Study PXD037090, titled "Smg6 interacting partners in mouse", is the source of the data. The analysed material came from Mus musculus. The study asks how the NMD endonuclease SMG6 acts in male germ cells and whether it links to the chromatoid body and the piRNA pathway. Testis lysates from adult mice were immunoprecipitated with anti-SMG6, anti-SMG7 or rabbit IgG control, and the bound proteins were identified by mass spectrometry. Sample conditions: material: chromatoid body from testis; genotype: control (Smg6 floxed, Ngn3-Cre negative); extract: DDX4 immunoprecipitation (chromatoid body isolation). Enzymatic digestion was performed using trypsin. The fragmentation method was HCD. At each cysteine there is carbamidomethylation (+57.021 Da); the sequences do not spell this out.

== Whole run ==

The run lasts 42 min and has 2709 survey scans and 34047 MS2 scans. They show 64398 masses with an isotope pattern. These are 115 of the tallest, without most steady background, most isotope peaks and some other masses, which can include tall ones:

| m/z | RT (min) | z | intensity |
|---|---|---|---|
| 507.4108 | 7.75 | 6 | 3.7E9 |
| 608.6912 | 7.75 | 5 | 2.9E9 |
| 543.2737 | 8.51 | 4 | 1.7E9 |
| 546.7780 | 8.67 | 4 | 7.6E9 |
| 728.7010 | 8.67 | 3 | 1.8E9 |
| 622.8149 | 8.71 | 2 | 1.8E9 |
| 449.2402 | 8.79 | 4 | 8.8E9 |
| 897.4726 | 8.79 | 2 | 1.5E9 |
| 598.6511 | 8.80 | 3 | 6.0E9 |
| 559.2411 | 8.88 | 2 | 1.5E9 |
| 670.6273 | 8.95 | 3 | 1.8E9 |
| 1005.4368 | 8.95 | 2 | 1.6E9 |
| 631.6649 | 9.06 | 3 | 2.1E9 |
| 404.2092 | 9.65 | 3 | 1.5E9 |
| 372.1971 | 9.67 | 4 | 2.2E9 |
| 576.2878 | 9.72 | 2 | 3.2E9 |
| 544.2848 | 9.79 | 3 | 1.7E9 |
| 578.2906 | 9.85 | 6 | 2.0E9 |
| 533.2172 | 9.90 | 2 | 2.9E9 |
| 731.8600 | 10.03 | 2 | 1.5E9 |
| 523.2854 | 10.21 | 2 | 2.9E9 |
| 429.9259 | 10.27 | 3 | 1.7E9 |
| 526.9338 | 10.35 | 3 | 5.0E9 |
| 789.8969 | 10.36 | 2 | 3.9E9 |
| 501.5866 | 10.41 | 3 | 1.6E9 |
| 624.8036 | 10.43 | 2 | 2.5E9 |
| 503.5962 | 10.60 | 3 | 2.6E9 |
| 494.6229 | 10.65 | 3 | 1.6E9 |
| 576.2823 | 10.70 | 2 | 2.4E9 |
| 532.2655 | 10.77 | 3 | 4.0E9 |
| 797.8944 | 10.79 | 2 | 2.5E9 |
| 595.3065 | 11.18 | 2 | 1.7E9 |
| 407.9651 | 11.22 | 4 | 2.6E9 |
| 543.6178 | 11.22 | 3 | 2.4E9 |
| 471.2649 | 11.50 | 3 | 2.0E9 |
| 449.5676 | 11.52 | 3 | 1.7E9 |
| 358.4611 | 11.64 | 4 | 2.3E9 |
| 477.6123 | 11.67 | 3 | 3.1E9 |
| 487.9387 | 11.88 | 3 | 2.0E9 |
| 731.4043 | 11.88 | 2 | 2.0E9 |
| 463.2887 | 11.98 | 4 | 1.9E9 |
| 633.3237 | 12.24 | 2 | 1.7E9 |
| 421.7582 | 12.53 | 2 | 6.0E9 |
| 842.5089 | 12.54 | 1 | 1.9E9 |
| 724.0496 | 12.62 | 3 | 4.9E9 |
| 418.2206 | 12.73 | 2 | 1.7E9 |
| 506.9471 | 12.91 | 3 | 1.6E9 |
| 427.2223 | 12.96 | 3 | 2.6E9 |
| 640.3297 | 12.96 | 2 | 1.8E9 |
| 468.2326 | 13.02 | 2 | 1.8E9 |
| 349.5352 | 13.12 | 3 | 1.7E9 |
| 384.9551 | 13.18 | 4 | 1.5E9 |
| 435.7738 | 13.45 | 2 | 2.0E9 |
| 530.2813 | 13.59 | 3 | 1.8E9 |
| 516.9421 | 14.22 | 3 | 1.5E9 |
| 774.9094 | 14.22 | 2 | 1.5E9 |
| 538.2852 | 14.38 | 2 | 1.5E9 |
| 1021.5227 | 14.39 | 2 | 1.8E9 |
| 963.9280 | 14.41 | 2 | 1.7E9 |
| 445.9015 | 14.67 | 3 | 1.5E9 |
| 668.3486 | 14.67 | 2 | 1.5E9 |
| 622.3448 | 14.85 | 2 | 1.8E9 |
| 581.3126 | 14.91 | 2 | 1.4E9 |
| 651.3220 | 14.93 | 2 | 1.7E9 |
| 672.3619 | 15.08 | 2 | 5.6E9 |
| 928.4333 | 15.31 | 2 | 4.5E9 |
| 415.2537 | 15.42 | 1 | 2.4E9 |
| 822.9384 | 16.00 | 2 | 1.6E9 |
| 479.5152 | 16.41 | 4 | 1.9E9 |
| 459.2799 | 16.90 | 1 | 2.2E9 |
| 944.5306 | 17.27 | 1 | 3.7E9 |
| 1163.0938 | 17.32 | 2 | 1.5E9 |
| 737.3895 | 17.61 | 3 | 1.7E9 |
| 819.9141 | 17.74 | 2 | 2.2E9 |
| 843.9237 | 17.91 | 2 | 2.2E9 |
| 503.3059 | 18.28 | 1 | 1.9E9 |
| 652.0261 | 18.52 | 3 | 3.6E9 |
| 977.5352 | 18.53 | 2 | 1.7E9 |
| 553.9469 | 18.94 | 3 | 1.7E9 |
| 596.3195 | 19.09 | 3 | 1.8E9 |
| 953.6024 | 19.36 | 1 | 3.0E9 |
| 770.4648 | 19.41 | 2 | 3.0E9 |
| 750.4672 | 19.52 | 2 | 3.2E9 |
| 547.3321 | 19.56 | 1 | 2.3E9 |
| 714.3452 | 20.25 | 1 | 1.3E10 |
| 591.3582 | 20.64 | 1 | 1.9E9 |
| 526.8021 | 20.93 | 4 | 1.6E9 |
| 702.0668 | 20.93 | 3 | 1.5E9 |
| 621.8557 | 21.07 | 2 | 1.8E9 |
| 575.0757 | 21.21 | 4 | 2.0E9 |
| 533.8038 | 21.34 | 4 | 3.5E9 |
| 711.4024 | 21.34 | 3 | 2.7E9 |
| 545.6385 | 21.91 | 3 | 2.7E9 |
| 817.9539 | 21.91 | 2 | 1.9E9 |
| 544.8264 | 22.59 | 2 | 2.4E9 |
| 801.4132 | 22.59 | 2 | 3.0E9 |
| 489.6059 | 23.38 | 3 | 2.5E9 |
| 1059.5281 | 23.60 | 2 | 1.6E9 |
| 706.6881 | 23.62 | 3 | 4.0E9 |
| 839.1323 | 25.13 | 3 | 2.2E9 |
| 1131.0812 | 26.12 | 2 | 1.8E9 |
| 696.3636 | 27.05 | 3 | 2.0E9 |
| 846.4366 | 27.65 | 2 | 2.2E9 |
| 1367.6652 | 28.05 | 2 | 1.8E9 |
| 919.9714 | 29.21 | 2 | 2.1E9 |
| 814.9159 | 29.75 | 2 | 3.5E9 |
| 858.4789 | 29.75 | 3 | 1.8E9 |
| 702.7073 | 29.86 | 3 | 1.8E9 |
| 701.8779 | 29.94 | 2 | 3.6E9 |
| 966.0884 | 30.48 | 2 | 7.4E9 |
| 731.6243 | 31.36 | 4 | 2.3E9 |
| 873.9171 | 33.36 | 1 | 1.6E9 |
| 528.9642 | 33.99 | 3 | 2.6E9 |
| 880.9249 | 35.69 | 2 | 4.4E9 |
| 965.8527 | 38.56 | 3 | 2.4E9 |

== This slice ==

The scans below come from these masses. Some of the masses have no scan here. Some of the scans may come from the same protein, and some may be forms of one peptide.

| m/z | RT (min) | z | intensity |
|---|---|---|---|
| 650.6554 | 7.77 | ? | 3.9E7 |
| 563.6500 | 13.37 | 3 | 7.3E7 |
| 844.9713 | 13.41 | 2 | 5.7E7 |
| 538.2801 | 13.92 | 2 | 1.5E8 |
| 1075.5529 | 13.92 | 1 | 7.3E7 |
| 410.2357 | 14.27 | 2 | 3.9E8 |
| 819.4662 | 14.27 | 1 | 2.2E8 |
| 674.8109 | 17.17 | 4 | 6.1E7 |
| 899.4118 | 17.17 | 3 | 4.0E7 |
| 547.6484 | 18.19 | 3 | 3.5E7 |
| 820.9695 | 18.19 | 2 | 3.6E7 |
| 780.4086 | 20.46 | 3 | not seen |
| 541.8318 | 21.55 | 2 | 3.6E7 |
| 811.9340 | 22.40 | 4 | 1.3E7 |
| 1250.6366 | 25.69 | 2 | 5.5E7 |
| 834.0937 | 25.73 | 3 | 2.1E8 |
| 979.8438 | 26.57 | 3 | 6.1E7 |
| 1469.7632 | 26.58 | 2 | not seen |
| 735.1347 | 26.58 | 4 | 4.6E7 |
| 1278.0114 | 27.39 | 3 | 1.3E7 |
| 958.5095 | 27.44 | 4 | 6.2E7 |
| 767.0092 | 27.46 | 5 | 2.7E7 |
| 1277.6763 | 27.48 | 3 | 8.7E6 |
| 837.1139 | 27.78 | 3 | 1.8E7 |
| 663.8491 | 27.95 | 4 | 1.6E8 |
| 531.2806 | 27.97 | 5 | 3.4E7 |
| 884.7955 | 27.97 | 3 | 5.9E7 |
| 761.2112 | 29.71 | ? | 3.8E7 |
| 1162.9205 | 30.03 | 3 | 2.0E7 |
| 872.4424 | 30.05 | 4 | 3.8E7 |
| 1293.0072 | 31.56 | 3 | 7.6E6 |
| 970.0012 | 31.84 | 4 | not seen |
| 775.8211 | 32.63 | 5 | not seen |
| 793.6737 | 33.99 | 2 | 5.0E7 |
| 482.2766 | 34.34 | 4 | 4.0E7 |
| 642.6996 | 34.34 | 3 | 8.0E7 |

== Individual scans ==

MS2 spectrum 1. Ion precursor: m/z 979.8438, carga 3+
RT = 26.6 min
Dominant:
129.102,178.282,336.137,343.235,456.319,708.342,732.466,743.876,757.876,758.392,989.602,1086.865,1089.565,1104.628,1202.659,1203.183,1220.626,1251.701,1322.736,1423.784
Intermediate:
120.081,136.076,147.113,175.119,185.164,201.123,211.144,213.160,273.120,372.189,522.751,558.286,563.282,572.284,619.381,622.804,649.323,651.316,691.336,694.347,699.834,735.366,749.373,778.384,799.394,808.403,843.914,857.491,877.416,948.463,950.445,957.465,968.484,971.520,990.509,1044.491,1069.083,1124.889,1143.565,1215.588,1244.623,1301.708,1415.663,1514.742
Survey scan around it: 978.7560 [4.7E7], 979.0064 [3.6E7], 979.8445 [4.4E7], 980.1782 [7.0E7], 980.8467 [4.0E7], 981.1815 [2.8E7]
Candidate peptides: {"FGMLKDHQSVTGNVTAFDGSILYLPVK": "high, 99%"}
From: Piwi-like protein 2 (Piwil2, Q8CDG1)
Fragment assignments:
120.081  Imm-F
129.102  y1-H2O
136.076  Imm-Y
147.113  y1
201.123  internal VT
211.144  internal LP
273.120  internal TGN
336.137  b3
343.235  y3
372.189  internal VTGN
456.319  y4
522.751  b9++
563.282  b10-H2O++
572.284  b10++
619.381  y5
622.804  b11++
651.316  b12++
699.834  b13-NH3++
708.342  b13++
732.466  y6
757.876  b14++
799.394  b15-H2O++
808.403  b15++
843.914  b16++
957.465  b8
989.602  y9
1044.491  b9
1104.628  y10
1143.565  b10
1244.623  b11
1251.701  y11
1301.708  y24++
1322.736  y12
1415.663  b13
1423.784  y13
1514.742  b14
Another precursor seems to contribute: SSAGLDKVIVLWTANTER/2 at m/z 980.53, with y1 175.119, y6 691.336, y7 877.416, y9 1089.565, y10 1202.659

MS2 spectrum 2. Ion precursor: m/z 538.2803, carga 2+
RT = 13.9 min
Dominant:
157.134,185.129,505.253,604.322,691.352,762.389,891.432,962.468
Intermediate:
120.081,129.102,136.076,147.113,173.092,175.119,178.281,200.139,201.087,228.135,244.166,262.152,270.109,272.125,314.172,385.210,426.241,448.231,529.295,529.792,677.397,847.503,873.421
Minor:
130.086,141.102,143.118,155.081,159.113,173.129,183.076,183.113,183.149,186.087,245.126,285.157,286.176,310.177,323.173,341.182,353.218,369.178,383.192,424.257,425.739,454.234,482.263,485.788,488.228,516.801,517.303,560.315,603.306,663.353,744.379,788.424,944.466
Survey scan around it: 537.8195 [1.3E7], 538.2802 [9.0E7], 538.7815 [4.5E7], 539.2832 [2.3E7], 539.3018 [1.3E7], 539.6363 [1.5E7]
Candidate peptides: {"LAEASVGWSR": "high, 99%"}
From: Piwi-like protein 2 (Piwil2, Q8CDG1)
Fragment assignments:
157.134  a2
173.092  internal AE-CO
175.119  y1
183.076  internal AE-H2O
185.129  b2
201.087  internal AE
245.126  y2-NH3
262.152  y2
272.125  internal AEA
286.176  a3
314.172  b3
385.210  b4
448.231  y3
454.234  b5-H2O
488.228  y4-NH3
505.253  y4
604.322  y5
691.352  y6
744.379  y7-H2O
762.389  y7
873.421  y8-H2O
891.432  y8
944.466  y9-H2O
962.468  y9

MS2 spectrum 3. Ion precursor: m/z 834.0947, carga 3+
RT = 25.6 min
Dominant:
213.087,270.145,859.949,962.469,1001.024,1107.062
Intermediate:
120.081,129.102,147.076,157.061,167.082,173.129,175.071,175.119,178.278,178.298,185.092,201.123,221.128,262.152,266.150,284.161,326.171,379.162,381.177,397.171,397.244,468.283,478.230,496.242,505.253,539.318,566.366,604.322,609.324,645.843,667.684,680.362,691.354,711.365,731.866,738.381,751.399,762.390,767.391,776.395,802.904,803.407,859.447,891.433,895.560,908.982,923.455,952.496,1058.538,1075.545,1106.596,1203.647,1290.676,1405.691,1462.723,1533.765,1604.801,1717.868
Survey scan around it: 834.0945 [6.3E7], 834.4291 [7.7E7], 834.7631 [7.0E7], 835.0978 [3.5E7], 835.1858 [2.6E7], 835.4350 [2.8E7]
Relative to scan 2, the neutral mass is about 1424.72 Da heavier. The peaks in common include scan 2's y1, y2, y4, y5, y6, y7, y8 and y9.
Candidate peptides: {"SSLPDPSVLAAGDSKLAEASVGWSR": "high, 99%"}
From: Piwi-like protein 2 (Piwil2, Q8CDG1)
Fragment assignments:
147.076  a2
157.061  b2-H2O
167.082  internal PS-H2O
173.129  internal SL-CO
175.071  b2
175.119  y1
185.092  internal PS
201.123  internal SL
213.087  internal PD
262.152  y2
266.150  internal PSV-H2O
270.145  b3-H2O
284.161  internal PSV
326.171  internal LPD
397.171  internal PDPS
397.244  internal PSVL
468.283  internal PSVLA
496.242  internal PDPSV
505.253  y4
539.318  internal PSVLAA
604.322  y5
609.324  internal PDPSVL
645.843  y12++
691.354  y6
731.866  y14++
738.381  y22+++
762.390  y7
767.391  y15++
802.904  y16++
803.407  y16++ isotope
859.447  y17++
859.949  y17++ isotope
891.433  y8
908.982  y18++
952.496  y19++
962.469  y9
1001.024  y20++
1058.538  y21++
1075.545  y10
1107.062  y22++
1203.647  y11
1290.676  y12
1462.723  y14
1533.765  y15
1604.801  y16

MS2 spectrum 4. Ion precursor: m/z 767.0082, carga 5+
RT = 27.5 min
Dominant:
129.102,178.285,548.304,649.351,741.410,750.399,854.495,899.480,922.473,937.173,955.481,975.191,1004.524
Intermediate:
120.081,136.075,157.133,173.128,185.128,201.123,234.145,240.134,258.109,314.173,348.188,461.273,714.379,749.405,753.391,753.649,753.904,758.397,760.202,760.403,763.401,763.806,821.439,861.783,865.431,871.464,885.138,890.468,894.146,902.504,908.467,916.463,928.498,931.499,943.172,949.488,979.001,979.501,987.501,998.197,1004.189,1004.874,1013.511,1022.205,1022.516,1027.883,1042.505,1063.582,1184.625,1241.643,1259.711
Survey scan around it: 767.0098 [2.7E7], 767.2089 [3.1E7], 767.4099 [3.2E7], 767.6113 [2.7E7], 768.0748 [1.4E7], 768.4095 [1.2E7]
Candidate peptides: {"ALEKGLEILTDMSRPVQLSDRETLLNSATTSLNSK": "high, 99%"}
From: T-complex protein 1 subunit delta (Cct4, P80315)
Fragment assignments:
129.102  y1-H2O
157.133  a2
173.128  internal LS-CO
185.128  b2
201.123  internal LS
234.145  y2
314.173  b3
348.188  y3
461.273  y4
548.304  y5
649.351  y6
741.410  b7
750.399  y7
763.401  precursor-H2O^5
821.439  y8
854.495  b8
861.783  b23+++
890.468  y9-H2O
899.480  b24+++
908.467  y9
937.173  b25+++
955.481  y26+++
975.191  b26+++
1004.189  b27+++
1004.524  b27+++ isotope
1022.516  y10
1027.883  b28+++
1241.643  b22++

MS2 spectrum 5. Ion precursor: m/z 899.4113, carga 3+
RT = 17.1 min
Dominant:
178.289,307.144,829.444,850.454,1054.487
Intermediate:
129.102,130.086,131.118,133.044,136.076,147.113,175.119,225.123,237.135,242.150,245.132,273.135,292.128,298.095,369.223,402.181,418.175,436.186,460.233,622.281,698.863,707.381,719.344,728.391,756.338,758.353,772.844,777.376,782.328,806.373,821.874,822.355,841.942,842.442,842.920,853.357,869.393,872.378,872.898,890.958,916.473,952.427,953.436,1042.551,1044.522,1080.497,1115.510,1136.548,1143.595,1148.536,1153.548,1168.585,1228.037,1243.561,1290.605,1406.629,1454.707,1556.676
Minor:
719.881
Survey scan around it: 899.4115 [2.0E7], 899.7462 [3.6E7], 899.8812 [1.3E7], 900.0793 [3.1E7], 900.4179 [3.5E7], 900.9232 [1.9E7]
Candidate peptides: {"IQCHNEAVYQYHVTFSPSVECK": "high, 99%"}
From: Piwi-like protein 2 (Piwil2, Q8CDG1)
Fragment assignments:
129.102  y1-H2O
130.086  y1-NH3
133.044  Imm-C(cam)
136.076  Imm-Y
147.113  y1
225.123  b2-NH3
242.150  b2
307.144  y2
402.181  b3
418.175  y3-H2O
436.186  y3
622.281  y5
719.344  y6
782.328  b6
806.373  y7
821.874  b13++
853.357  b7
872.898  y14++
952.427  b8
953.436  y8
1054.487  y9
1115.510  b9
1136.548  y10-NH3
1153.548  y10
1228.037  y20++
1243.561  b10
1290.605  y11
1406.629  b11

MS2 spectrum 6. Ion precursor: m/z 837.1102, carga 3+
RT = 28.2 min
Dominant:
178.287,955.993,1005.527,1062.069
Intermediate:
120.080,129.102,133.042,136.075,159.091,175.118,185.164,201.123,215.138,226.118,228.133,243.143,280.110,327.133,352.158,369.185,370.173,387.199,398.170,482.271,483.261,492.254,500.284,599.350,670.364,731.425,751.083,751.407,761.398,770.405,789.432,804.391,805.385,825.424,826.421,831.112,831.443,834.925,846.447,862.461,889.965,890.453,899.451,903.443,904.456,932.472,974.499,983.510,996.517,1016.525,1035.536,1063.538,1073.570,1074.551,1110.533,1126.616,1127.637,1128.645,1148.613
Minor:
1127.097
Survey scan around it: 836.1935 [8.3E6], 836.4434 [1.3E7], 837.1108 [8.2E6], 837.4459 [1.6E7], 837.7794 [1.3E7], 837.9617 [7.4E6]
Candidate peptides: {"GSNKLVIEEAERSIHDALCVIR": "high, 99%"}
From: T-complex protein 1 subunit delta (Cct4, P80315)
Fragment assignments:
133.042  Imm-C(cam)
175.118  y1
201.123  internal SI
369.185  b4-H2O
370.173  b4-NH3
387.199  b4
482.271  b5-H2O
483.261  b5-NH3
492.254  y8++
500.284  b5
599.350  b6
670.364  y11++
731.425  y6
751.083  y19+++
761.398  y13-H2O++
770.405  y13++
826.421  y14-NH3++
831.112  precursor-H2O+++
831.443  precursor-NH3+++
834.925  y14++
846.447  y7
889.965  b16++
890.453  y15-H2O++
899.451  y15++
955.993  y16++
983.510  y8
996.517  y17-H2O++
1005.527  y17++
1062.069  y18++

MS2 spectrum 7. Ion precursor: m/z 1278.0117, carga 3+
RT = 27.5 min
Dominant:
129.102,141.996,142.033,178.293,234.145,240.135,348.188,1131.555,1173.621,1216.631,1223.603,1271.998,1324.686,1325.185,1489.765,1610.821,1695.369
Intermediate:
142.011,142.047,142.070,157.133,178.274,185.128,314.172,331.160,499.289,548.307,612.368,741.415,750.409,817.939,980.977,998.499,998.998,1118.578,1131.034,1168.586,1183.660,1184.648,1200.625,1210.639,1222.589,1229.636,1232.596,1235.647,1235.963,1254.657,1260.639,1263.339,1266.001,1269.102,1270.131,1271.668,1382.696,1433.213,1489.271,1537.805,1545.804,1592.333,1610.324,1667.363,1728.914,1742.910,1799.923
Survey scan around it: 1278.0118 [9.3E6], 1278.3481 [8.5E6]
Candidate peptides: {"ALEKGLEILTDMSRPVQ(deam)LSDRETLLNSATTSLNSK": "very low, 25%", "ALEKGLEILTDMSRPVQLSDRETLLNSATTSLNSK as its M+1 isotope": "very low, 5%", "ALEKGLEILTDMSRPVQLSDRETLLN(deam)SATTSLNSK": "very low, 5%", "none of these": "medium, 65%"}
From: T-complex protein 1 subunit delta (Cct4, P80315), if the peptide is right
Fragment assignments, assuming the first:
129.102  y1-H2O
157.133  a2
185.128  b2
234.145  y2
314.172  b3
331.160  y3-NH3
348.188  y3
499.289  b5
548.307  y5
612.368  b6
741.415  b7
750.409  y7
817.939  y15++
1118.578  y11-NH3
1173.621  y32+++
1183.660  b11
1216.631  y33+++
1271.998  precursor-H2O+++
1325.185  y24++
1382.696  y25++
1433.213  y26++
1489.765  y27++
1537.805  y28-NH3++
1592.333  b29++
1610.821  y29++
1667.363  y30++
1742.910  b32++
1799.923  b33++

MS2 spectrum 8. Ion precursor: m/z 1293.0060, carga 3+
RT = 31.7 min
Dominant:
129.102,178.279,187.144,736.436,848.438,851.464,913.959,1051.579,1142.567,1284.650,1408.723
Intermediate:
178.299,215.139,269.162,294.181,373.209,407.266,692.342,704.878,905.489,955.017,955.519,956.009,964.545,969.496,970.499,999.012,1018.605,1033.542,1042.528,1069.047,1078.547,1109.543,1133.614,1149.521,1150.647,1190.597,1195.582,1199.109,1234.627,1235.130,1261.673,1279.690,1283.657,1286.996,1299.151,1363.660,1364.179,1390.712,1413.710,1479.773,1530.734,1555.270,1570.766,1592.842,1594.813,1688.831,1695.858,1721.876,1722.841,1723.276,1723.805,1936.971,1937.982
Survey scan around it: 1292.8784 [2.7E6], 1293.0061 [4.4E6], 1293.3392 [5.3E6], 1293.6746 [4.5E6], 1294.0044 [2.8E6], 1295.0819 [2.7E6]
Candidate peptides: {"TIGTKPVAHIDQFTADMLGSAELAEEVSLN(deam)GSGKLFK as its M+1 isotope": "fairly high, 90%"}
From: T-complex protein 1 subunit delta (Cct4, P80315)
Fragment assignments:
129.102  y1-H2O
187.144  a2
215.139  b2
294.181  y2
373.209  b4
407.266  y3
704.878  b13++
736.436  y7
848.438  b16++
851.464  y8
913.959  b17++
964.545  y9
970.499  b18++
999.012  b19++
1018.605  b10
1042.528  b20++
1051.579  y10
1069.047  b21-H2O++
1142.567  b22++
1150.647  y11
1190.597  b23-NH3++
1199.109  b23++
1234.627  b24++
1235.130  b24++ isotope
1279.690  y12
1286.996  precursor-NH3+++
1299.151  b25++
1363.660  b26++
1390.712  y13-H2O
1408.723  y13
1479.773  y14
1570.766  b30++
1592.842  y15
1695.858  b16
1936.971  y19
1937.982  y19 isotope

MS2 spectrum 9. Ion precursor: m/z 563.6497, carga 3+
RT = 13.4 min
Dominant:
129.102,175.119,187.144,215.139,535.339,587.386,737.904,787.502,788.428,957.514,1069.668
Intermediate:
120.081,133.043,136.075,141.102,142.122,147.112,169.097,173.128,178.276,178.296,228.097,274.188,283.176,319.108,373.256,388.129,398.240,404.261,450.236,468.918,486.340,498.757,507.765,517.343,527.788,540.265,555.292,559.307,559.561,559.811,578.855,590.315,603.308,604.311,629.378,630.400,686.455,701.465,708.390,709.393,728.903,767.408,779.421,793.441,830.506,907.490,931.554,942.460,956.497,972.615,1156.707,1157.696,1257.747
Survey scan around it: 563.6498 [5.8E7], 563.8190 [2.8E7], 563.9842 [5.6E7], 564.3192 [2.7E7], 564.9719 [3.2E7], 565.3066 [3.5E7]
Candidate peptides: {"ITGCTSPGKTVTIVVR": "high, 99%"}
From: T-complex protein 1 subunit delta (Cct4, P80315)
Fragment assignments:
133.043  Imm-C(cam)
175.119  y1
187.144  a2
215.139  b2
274.188  y2
283.176  internal PGK
319.108  internal TGC
373.256  y3
486.340  y4
535.339  y10++
578.855  y11++
587.386  y5
629.378  y12++
686.455  y6
709.393  y13++
728.903  y14-H2O++
737.904  y14++
779.421  y15-H2O++
787.502  y7
788.428  y15++
972.615  y9
1069.668  y10
1156.707  y11
1257.747  y12

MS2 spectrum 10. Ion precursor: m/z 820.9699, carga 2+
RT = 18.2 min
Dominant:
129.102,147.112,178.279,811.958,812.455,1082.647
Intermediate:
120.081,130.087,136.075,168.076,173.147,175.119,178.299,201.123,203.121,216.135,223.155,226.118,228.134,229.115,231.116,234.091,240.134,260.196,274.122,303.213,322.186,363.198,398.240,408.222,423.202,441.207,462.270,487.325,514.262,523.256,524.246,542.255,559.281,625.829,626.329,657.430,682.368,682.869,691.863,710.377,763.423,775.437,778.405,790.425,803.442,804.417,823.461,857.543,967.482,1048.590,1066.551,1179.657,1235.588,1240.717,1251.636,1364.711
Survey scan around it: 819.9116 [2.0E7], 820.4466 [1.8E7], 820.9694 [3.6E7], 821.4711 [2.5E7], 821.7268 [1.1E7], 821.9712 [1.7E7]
Candidate peptides: {"QGSKGTPQSLGLNLIK": "fairly high, 90%"}
From: Piwi-like protein 2 (Piwil2, Q8CDG1)
Fragment assignments:
129.102  y1-H2O
130.087  y1-NH3
147.112  y1
168.076  b2-H2O
201.123  internal SL
216.135  internal SK
226.118  internal PQ
228.134  internal LN
260.196  y2
398.240  internal LGLN
441.207  b5-NH3
487.325  y4
542.255  b6-NH3
559.281  b6
625.829  b13-H2O++
626.329  b13-NH3++
657.430  y6
682.368  b14-H2O++
682.869  b14-NH3++
811.958  precursor-H2O++
812.455  precursor-NH3++
857.543  y8
967.482  b10-NH3
1082.647  y10
1240.717  y12
1251.636  b13-NH3
1364.711  b14-NH3

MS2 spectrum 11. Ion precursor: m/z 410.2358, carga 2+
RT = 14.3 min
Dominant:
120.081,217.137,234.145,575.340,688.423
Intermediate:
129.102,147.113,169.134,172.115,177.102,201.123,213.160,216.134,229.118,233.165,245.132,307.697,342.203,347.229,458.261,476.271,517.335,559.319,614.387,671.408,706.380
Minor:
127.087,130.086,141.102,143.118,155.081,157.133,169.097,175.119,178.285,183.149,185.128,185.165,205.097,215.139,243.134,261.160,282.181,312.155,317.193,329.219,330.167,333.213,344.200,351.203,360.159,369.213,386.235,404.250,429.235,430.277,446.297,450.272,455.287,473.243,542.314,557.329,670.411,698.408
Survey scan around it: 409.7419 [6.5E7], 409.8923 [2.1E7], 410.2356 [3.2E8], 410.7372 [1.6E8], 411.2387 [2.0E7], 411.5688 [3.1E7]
Candidate peptides: {"MLVELSK": "fairly high, 85%", "LMVELSK": "very low, 10%"}
The fragments do not clearly separate these candidates.
From: T-complex protein 1 subunit delta (Cct4, P80315)
Fragment assignments, assuming the first:
129.102  y1-H2O
130.086  y1-NH3
147.113  y1
185.165  internal LV-CO
201.123  internal LS
213.160  internal LV
215.139  internal EL-CO
216.134  y2-H2O
217.137  a2
229.118  internal VE
234.145  y2
243.134  internal EL
245.132  b2
312.155  internal ELS-H2O
329.219  y3-H2O
330.167  internal ELS
342.203  internal LVE
344.200  b3
347.229  y3
429.235  internal VELS
455.287  internal LVEL
458.261  y4-H2O
473.243  b4
476.271  y4
557.329  y5-H2O
575.340  y5
670.411  y6-H2O
688.423  y6

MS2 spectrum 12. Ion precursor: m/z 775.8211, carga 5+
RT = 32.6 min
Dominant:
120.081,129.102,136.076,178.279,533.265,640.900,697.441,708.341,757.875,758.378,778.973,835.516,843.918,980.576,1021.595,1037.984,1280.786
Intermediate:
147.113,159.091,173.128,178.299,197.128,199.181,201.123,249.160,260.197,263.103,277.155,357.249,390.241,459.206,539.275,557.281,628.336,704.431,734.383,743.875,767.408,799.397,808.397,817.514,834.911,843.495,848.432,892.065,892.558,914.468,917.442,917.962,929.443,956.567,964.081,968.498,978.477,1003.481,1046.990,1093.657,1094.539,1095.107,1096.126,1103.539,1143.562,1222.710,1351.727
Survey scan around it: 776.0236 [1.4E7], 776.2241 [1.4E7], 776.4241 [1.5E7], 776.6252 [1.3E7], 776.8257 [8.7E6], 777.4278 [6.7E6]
Compared with scan 1, this peptide measures about 937.56 Da heavier. Recurring here: scan 1's b10, b13++, b14++, b15++, b16++ and y1. Shifted by that mass: that scan's y3 to 1280.786 (y11 here).
Candidate peptides: {"FGMLKDHQSVTGNVTAFDGSILYLPVKLQQVVELK": "high, 99%"}
From: Piwi-like protein 2 (Piwil2, Q8CDG1)
Fragment assignments:
120.081  Imm-F
129.102  y1-H2O
136.076  Imm-Y
147.113  y1
173.128  internal VT-CO
197.128  internal PV
201.123  internal VT
249.160  internal LY-CO
260.197  y2
263.103  internal FD
277.155  internal LY
390.241  internal ILY
539.275  b15+++
640.900  y11++
697.441  y12++
708.341  b13++
757.875  b14++
758.378  b14++ isotope
778.973  y13++
799.397  b15-H2O++
808.397  b15++
834.911  b16-H2O++
835.516  y14++
843.495  y7
843.918  b16++
892.065  y15++
892.558  y15++ isotope
917.442  b17++
956.567  y8
964.081  y17++
1003.481  b19++
1021.595  y18++
1037.984  b20-H2O++
1046.990  b20++
1094.539  b21-H2O++
1103.539  b21++
1143.562  b10
1280.786  y11

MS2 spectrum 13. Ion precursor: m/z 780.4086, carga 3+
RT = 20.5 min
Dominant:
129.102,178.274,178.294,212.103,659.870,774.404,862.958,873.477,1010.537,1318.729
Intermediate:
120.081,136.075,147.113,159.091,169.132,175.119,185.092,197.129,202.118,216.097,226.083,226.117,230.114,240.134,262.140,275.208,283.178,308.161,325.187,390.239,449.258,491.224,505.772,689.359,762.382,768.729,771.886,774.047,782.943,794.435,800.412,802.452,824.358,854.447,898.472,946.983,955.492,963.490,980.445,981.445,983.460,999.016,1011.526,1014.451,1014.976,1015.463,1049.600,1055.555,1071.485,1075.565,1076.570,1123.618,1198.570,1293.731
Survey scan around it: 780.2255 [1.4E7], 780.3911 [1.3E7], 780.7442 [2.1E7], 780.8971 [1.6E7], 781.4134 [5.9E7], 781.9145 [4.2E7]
Candidate peptides: {"QTISNACGTIGLIHAIANNKDK": "high, 99%"}
From: Ubiquitin carboxyl-terminal hydrolase isozyme L3 (Uchl3, Q9JKB1)
Fragment assignments:
129.102  y1-H2O
147.113  y1
202.118  a2
212.103  b2-H2O
230.114  b2
262.140  y2
325.187  b3-H2O
390.239  y3
505.772  y9++
689.359  y6
774.404  precursor-H2O+++
782.943  y15++
802.452  y7
854.447  y16-NH3++
862.958  y16++
873.477  y8
898.472  y17++
946.983  y18-NH3++
955.492  y18++
999.016  y19++
1010.537  y9
1055.555  y20++
1123.618  y10
1293.731  y12

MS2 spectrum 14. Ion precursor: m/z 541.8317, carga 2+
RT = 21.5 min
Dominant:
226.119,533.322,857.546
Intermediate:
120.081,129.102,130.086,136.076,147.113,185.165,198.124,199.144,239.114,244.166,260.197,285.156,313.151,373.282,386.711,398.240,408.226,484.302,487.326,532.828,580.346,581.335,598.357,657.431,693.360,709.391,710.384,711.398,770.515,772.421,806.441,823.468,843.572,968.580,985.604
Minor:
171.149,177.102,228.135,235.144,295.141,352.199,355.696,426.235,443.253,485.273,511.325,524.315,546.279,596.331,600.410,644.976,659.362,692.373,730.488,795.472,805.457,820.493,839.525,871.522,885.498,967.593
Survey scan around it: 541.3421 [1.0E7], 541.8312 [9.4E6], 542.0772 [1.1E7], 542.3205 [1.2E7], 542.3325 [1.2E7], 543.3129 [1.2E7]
Against scan 10, the neutral mass is about 558.28 Da lighter. The peaks in common include that scan's y1, y2, y4, y6 and y8.
Candidate peptides: {"PQSLGLNLIK": "high, 99%"}
From: Piwi-like protein 2 (Piwil2, Q8CDG1)
Fragment assignments:
129.102  y1-H2O
130.086  y1-NH3
147.113  y1
198.124  a2
226.119  b2
228.135  internal LN
260.197  y2
285.156  a3
295.141  b3-H2O
313.151  b3
373.282  y3
398.240  a4
408.226  b4-H2O
426.235  b4
484.302  y9-H2O++
487.326  y4
532.828  precursor-H2O++
533.322  precursor-NH3++
600.410  y5
657.431  y6
692.373  b7-H2O
693.360  b7-NH3
710.384  b7
770.515  y7
795.472  a8
805.457  b8-H2O
806.441  b8-NH3
823.468  b8
857.546  y8
967.593  y9-H2O
968.580  y9-NH3
985.604  y9

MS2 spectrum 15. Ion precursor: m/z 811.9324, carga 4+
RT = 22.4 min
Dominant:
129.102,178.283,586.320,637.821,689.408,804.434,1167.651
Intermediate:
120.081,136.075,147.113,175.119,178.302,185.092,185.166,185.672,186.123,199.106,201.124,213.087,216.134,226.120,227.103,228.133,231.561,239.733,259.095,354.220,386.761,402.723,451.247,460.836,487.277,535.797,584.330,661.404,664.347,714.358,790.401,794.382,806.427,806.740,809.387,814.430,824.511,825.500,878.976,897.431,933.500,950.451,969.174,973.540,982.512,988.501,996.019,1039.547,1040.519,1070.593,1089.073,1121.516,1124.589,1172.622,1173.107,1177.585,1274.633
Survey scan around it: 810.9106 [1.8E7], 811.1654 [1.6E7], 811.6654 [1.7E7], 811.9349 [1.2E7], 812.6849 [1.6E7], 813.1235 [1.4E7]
Candidate peptides: {"DPPRLPQPPALSPTSLHSADPPPVLTMERK": "fairly high, 90%"}
From: Piwi-like protein 2 (Piwil2, Q8CDG1)
Fragment assignments:
129.102  y1-H2O
147.113  y1
185.092  a2
213.087  b2
402.723  b7++
451.247  b8++
487.277  y8++
535.797  y9++
584.330  y10++
664.347  y5
689.408  internal PPRLPQ
790.401  b23+++
804.434  b7
814.430  y23+++
973.540  y8
988.501  y18++
1039.547  b20++
1070.593  y9
1167.651  y10
1172.622  y22++

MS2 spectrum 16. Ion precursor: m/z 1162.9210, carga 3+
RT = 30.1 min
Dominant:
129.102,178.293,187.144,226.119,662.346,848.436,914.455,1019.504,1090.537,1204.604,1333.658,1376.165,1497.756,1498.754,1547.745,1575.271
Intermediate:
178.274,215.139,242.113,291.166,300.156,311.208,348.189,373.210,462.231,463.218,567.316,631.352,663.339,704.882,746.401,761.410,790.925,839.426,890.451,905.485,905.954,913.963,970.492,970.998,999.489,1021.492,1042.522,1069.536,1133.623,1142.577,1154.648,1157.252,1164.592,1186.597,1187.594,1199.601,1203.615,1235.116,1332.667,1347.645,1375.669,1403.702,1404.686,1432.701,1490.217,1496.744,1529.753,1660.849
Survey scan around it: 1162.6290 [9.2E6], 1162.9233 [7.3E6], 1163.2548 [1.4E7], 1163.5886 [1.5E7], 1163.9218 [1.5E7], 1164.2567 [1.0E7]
Candidate peptides: {"TIGTKPVAHIDQFTADMLGSAELAEEVSLNGSGK": "high, 99%"}
From: T-complex protein 1 subunit delta (Cct4, P80315)
Fragment assignments:
129.102  y1-H2O
187.144  a2
215.139  b2
291.166  y3
348.189  y4
373.210  b4
462.231  y5
567.316  b11++
631.352  b12++
662.346  y7
704.882  b13++
746.401  b14-H2O++
761.410  y8
790.925  b15++
839.426  b16-H2O++
848.436  b16++
890.451  y9
913.963  b17++
970.492  b18++
970.998  b18++ isotope
1019.504  y10
1042.522  b20++
1069.536  b21-NH3++
1090.537  y11
1133.623  b11
1142.577  b22++
1157.252  precursor-NH3+++
1186.597  y12-NH3
1203.615  y12
1332.667  y13
1403.702  y14
1404.686  b27-NH3++
1529.753  y16-H2O
1547.745  y16
1660.849  y17

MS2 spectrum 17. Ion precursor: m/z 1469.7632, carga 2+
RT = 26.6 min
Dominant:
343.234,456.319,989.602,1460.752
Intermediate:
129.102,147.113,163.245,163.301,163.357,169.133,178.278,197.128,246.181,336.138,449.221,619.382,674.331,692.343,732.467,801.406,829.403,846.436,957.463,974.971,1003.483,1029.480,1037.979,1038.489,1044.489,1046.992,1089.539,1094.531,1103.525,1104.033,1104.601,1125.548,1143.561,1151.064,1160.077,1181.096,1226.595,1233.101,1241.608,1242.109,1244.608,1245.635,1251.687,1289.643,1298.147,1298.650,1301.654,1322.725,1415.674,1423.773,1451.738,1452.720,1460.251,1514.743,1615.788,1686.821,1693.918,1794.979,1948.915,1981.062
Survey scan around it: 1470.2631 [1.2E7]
Candidate peptides: {"FGMLKDHQSVTGNVTAFDGSILYLPVK as its M+1 isotope": "high, 99%"}
From: Piwi-like protein 2 (Piwil2, Q8CDG1)
Fragment assignments:
129.102  y1-H2O
147.113  y1
169.133  internal PV-CO
197.128  internal PV
246.181  y2
336.138  b3
343.234  y3
449.221  b4
456.319  y4
619.382  y5
674.331  b6-H2O
692.343  b6
732.467  y6
801.406  a7
829.403  b7
957.463  b8
974.971  b18++
989.602  y9
1003.483  b19++
1037.979  b20-H2O++
1038.489  b20-H2O++ isotope
1044.489  b9
1046.992  b20++
1094.531  b21-H2O++
1103.525  b21++
1104.033  b21++ isotope
1125.548  b10-H2O
1143.561  b10
1151.064  b22-H2O++
1160.077  b22++
1226.595  b11-H2O
1233.101  b23-NH3++
1241.608  b23++
1242.109  b23++ isotope
1244.608  b11
1289.643  b24-NH3++
1298.147  b24++
1298.650  b24++ isotope
1322.725  y12
1415.674  b13
1423.773  y13
1460.251  precursor-H2O++
1460.752  precursor-NH3++
1514.743  b14
1615.788  b15
1686.821  b16
1693.918  y16
1794.979  y17
1948.915  b18
1981.062  y19

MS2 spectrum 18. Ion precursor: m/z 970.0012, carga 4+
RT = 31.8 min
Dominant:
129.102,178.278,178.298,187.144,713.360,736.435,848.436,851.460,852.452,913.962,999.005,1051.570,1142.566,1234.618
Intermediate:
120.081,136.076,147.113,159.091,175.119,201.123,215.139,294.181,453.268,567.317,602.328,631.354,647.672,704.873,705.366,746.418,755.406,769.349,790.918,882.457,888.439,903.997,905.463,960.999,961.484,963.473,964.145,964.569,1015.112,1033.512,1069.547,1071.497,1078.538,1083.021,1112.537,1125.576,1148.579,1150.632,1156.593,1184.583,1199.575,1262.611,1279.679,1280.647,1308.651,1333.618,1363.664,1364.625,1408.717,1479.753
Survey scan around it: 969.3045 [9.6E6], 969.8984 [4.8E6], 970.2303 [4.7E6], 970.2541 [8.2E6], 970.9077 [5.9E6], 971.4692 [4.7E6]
Candidate peptides: {"TIGTKPVAHIDQFTADMLGSAELAEEVSLN(deam)GSGKLFK as its M+1 isotope": "fairly high, 90%"}
From: T-complex protein 1 subunit delta (Cct4, P80315)
Fragment assignments:
120.081  Imm-F
129.102  y1-H2O
147.113  y1
187.144  a2
201.123  internal SL
215.139  b2
294.181  y2
453.268  b9++
567.317  b11++
631.354  b12++
704.873  b13++
736.435  y7
755.406  b14++
790.918  b15++
848.436  b16++
851.460  y8
852.452  y16-H2O++
905.463  b17-NH3++
913.962  b17++
961.484  b18-H2O++
999.005  b19++
1033.512  b20-H2O++
1051.570  y10
1069.547  b21-NH3++
1142.566  b22++
1148.579  y22++
1150.632  y11
1234.618  b24++
1279.679  y12
1363.664  b26++
1408.717  y13
1479.753  y14

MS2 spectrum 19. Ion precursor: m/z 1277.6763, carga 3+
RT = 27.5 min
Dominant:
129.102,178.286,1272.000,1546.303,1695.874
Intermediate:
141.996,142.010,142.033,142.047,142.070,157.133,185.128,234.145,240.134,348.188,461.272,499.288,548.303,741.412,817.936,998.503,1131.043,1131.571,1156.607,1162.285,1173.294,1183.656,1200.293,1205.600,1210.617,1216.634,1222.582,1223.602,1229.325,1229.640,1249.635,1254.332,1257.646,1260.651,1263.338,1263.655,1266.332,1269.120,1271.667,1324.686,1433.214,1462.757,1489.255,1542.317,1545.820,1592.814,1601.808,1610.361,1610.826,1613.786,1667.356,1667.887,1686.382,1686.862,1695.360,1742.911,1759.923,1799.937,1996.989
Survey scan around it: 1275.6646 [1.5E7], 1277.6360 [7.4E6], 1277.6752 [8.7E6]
The same neutral mass as scan 4, in a different charge state and at about the same time. Shared peaks include scan 4's b2, b7, y2, y3, y4 and y5.
Candidate peptides: {"ALEKGLEILTDMSRPVQLSDRETLLNSATTSLNSK": "fairly high, 90%"}
From: T-complex protein 1 subunit delta (Cct4, P80315)
Fragment assignments:
129.102  y1-H2O
157.133  a2
185.128  b2
234.145  y2
348.188  y3
461.272  y4
499.288  b5
548.303  y5
741.412  b7
817.936  y15++
1173.294  y32+++
1183.656  b11
1271.667  precursor-H2O+++
1272.000  precursor-NH3+++
1324.686  y24++
1489.255  y27++
1545.820  y28++
1601.808  y29-NH3++
1686.382  y31-H2O++
1686.862  y31-NH3++

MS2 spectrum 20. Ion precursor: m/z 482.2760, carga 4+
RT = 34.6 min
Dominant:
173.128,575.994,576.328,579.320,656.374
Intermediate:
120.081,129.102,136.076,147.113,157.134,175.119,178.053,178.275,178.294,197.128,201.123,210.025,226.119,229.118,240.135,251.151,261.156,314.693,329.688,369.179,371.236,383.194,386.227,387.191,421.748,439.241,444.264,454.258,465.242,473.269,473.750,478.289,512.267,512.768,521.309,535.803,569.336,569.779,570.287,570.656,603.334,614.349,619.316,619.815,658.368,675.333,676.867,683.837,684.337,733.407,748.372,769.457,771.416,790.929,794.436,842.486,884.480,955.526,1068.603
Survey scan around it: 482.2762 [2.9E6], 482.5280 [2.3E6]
Candidate peptides: {"SILRDALSDLALHFLNK": "high, 99%"}
From: T-complex protein 1 subunit delta (Cct4, P80315)
Fragment assignments:
120.081  Imm-F
129.102  y1-H2O
147.113  y1
173.128  a2
201.123  b2
229.118  internal DL
251.151  internal LH
261.156  y2
329.688  y5++
386.227  y6++
387.191  internal DALS
421.748  y7++
478.289  y8++
521.309  y4
535.803  y9++
575.994  y15+++
576.328  y15+++ isotope
579.320  y10++
656.374  b6
658.368  y5
769.457  b7
842.486  y7

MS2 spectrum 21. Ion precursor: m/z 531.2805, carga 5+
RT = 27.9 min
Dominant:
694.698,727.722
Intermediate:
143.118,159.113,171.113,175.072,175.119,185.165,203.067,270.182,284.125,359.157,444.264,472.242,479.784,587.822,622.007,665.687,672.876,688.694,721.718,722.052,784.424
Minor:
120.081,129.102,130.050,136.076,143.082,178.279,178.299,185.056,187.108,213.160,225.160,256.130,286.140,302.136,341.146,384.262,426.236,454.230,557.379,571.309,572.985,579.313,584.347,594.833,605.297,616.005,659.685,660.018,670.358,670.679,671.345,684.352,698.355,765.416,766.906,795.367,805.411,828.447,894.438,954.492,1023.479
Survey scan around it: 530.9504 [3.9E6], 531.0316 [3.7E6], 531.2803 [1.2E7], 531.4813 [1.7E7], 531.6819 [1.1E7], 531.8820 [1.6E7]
Candidate peptides: {"DSVGLVSMFR(me2)GMGLDTAFRPPSKR": "fairly high, 85%", "none of these": "very low, 15%"}
From: Piwi-like protein 2 (Piwil2, Q8CDG1)
Fragment assignments:
120.081  Imm-F
143.118  internal GL-CO
159.113  internal SV-CO
171.113  internal GL
175.072  a2
175.119  y1
185.056  b2-H2O
185.165  internal LV-CO
187.108  internal SV
203.067  b2
213.160  internal LV
270.182  internal VGL
284.125  b3-H2O
286.140  internal GLD
302.136  b3
341.146  b4-H2O
359.157  b4
444.264  y7++
454.230  b5-H2O
472.242  b5
479.784  y8++
571.309  b6
572.985  y15+++
579.313  y10-NH3++
587.822  y10++
622.007  y16+++
665.687  y17+++
672.876  y12++
694.698  y18+++
727.722  y19+++
765.416  y20+++
766.906  y14++
784.424  y21+++

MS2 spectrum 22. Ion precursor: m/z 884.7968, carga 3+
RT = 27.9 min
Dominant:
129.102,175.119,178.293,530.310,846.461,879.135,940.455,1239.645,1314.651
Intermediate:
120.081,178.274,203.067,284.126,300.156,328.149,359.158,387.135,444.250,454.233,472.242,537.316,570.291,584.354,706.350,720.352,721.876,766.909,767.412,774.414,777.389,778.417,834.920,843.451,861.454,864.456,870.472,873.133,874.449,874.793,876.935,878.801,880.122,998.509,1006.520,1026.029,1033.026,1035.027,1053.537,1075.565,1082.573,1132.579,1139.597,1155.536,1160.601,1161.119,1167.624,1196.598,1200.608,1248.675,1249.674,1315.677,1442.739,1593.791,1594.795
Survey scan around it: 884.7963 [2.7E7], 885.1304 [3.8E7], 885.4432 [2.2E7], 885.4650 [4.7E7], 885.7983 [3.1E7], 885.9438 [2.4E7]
Candidate peptides: {"DSVGLVSMFR(me2)GMGLDTAFRPPSKR": "very low, 35%", "none of these": "medium, 65%"}
From: Piwi-like protein 2 (Piwil2, Q8CDG1), if the peptide is right
Fragment assignments:
120.081  Imm-F
175.119  y1
203.067  b2
284.126  b3-H2O
359.158  b4
444.250  a5
454.233  b5-H2O
472.242  b5
530.310  y9++
584.354  y5
766.909  y14++
767.412  y14++ isotope
846.461  y23+++
878.801  precursor-H2O+++
879.135  precursor-NH3+++
1026.029  b19-H2O++
1033.026  y18-NH3++
1035.027  b19++
1082.573  y19-NH3++
1167.624  y21-NH3++
1239.645  b23++
1593.791  b15
1594.795  b15 isotope

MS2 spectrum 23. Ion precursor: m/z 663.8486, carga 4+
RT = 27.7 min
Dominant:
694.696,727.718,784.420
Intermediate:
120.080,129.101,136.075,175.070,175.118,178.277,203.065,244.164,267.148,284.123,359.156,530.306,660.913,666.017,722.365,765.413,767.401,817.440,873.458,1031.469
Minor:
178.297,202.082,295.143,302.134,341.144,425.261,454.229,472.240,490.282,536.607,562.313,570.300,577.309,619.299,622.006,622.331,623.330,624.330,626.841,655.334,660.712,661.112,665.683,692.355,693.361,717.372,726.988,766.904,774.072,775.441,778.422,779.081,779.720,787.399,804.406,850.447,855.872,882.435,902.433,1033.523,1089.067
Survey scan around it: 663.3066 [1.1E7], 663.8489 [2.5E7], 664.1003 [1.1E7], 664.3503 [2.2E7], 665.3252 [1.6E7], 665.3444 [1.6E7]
Candidate peptides: {"DSVGLVSMFR(me2)GMGLDTAFRPPSKR": "very low, 35%", "none of these": "medium, 65%"}
From: Piwi-like protein 2 (Piwil2, Q8CDG1), if the peptide is right
Fragment assignments:
120.080  Imm-F
175.070  a2
175.118  y1
203.065  b2
284.123  b3-H2O
302.134  b3
341.144  b4-H2O
359.156  b4
454.229  b5-H2O
472.240  b5
530.306  y9++
622.006  y16+++
665.683  y17+++
666.017  y17+++ isotope
694.696  y18+++
727.718  y19+++
765.413  y20+++
766.904  y14++
767.401  y14++ isotope
784.420  y21+++
817.440  y22+++

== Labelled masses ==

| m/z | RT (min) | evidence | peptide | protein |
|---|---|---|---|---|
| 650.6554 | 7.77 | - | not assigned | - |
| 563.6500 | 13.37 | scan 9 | ITGCTSPGKTVTIVVR | Cct4 |
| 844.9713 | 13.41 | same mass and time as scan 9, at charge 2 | ITGCTSPGKTVTIVVR | Cct4 |
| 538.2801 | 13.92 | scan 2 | LAEASVGWSR | Piwil2 |
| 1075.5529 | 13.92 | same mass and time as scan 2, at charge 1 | LAEASVGWSR | Piwil2 |
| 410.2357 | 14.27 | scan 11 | MLVELSK | Cct4 |
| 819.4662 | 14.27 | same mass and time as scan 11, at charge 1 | MLVELSK | Cct4 |
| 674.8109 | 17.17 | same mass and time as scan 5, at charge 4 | IQCHNEAVYQYHVTFSPSVECK | Piwil2 |
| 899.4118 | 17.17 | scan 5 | IQCHNEAVYQYHVTFSPSVECK | Piwil2 |
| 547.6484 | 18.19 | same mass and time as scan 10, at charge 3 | QGSKGTPQSLGLNLIK | Piwil2 |
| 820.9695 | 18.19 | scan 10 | QGSKGTPQSLGLNLIK | Piwil2 |
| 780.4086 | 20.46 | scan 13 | QTISNACGTIGLIHAIANNKDK | Uchl3 |
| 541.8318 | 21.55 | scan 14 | PQSLGLNLIK | Piwil2 |
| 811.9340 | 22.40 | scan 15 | DPPRLPQPPALSPTSLHSADPPPVLTMERK | Piwil2 |
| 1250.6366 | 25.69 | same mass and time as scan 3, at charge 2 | SSLPDPSVLAAGDSKLAEASVGWSR | Piwil2 |
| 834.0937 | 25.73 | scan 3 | SSLPDPSVLAAGDSKLAEASVGWSR | Piwil2 |
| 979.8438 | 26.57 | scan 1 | FGMLKDHQSVTGNVTAFDGSILYLPVK | Piwil2 |
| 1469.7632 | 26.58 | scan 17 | FGMLKDHQSVTGNVTAFDGSILYLPVK as its M+1 isotope | Piwil2 |
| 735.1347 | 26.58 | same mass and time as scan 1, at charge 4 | FGMLKDHQSVTGNVTAFDGSILYLPVK | Piwil2 |
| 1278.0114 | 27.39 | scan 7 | ALEKGLEILTDMSRPVQ(deam)LSDRETLLNSATTSLNSK (only a guess) | Cct4, if the peptide is right |
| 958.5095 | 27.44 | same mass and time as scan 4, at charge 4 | ALEKGLEILTDMSRPVQLSDRETLLNSATTSLNSK | Cct4 |
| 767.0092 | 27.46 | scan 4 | ALEKGLEILTDMSRPVQLSDRETLLNSATTSLNSK | Cct4 |
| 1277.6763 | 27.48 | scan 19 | ALEKGLEILTDMSRPVQLSDRETLLNSATTSLNSK | Cct4 |
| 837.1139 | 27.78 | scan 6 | GSNKLVIEEAERSIHDALCVIR | Cct4 |
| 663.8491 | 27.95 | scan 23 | DSVGLVSMFR(me2)GMGLDTAFRPPSKR (only a guess) | Piwil2, if the peptide is right |
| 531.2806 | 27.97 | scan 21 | DSVGLVSMFR(me2)GMGLDTAFRPPSKR | Piwil2 |
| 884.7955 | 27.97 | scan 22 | DSVGLVSMFR(me2)GMGLDTAFRPPSKR (only a guess) | Piwil2, if the peptide is right |
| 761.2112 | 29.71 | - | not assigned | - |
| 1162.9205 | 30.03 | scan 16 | TIGTKPVAHIDQFTADMLGSAELAEEVSLNGSGK | Cct4 |
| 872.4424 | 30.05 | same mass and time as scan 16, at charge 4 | TIGTKPVAHIDQFTADMLGSAELAEEVSLNGSGK | Cct4 |
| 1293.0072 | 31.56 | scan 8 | TIGTKPVAHIDQFTADMLGSAELAEEVSLN(deam)GSGKLFK as its M+1 isotope | Cct4 |
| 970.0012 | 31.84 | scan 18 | TIGTKPVAHIDQFTADMLGSAELAEEVSLN(deam)GSGKLFK as its M+1 isotope | Cct4 |
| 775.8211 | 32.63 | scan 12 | FGMLKDHQSVTGNVTAFDGSILYLPVKLQQVVELK | Piwil2 |
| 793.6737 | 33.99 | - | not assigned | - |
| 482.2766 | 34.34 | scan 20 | SILRDALSDLALHFLNK | Cct4 |
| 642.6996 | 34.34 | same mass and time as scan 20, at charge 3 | SILRDALSDLALHFLNK | Cct4 |

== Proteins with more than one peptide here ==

- Scans 1, 2, 3, 5, 10, 12, 14, 15, 17 and 21: 9 peptides of Piwi-like protein 2 (Piwil2, Q8CDG1). These scans cover residues 65-88, 116-140, 178-207, 215-252 and 256-290 of its 971 residues. Scans 22 and 23 may belong here too.
- Scans 4, 6, 8, 9, 11, 16, 18, 19 and 20: 7 peptides of T-complex protein 1 subunit delta (Cct4, P80315). These scans cover residues 90-96, 140-174, 303-319 and 339-413 of its 539 residues. Scan 7 may belong here too.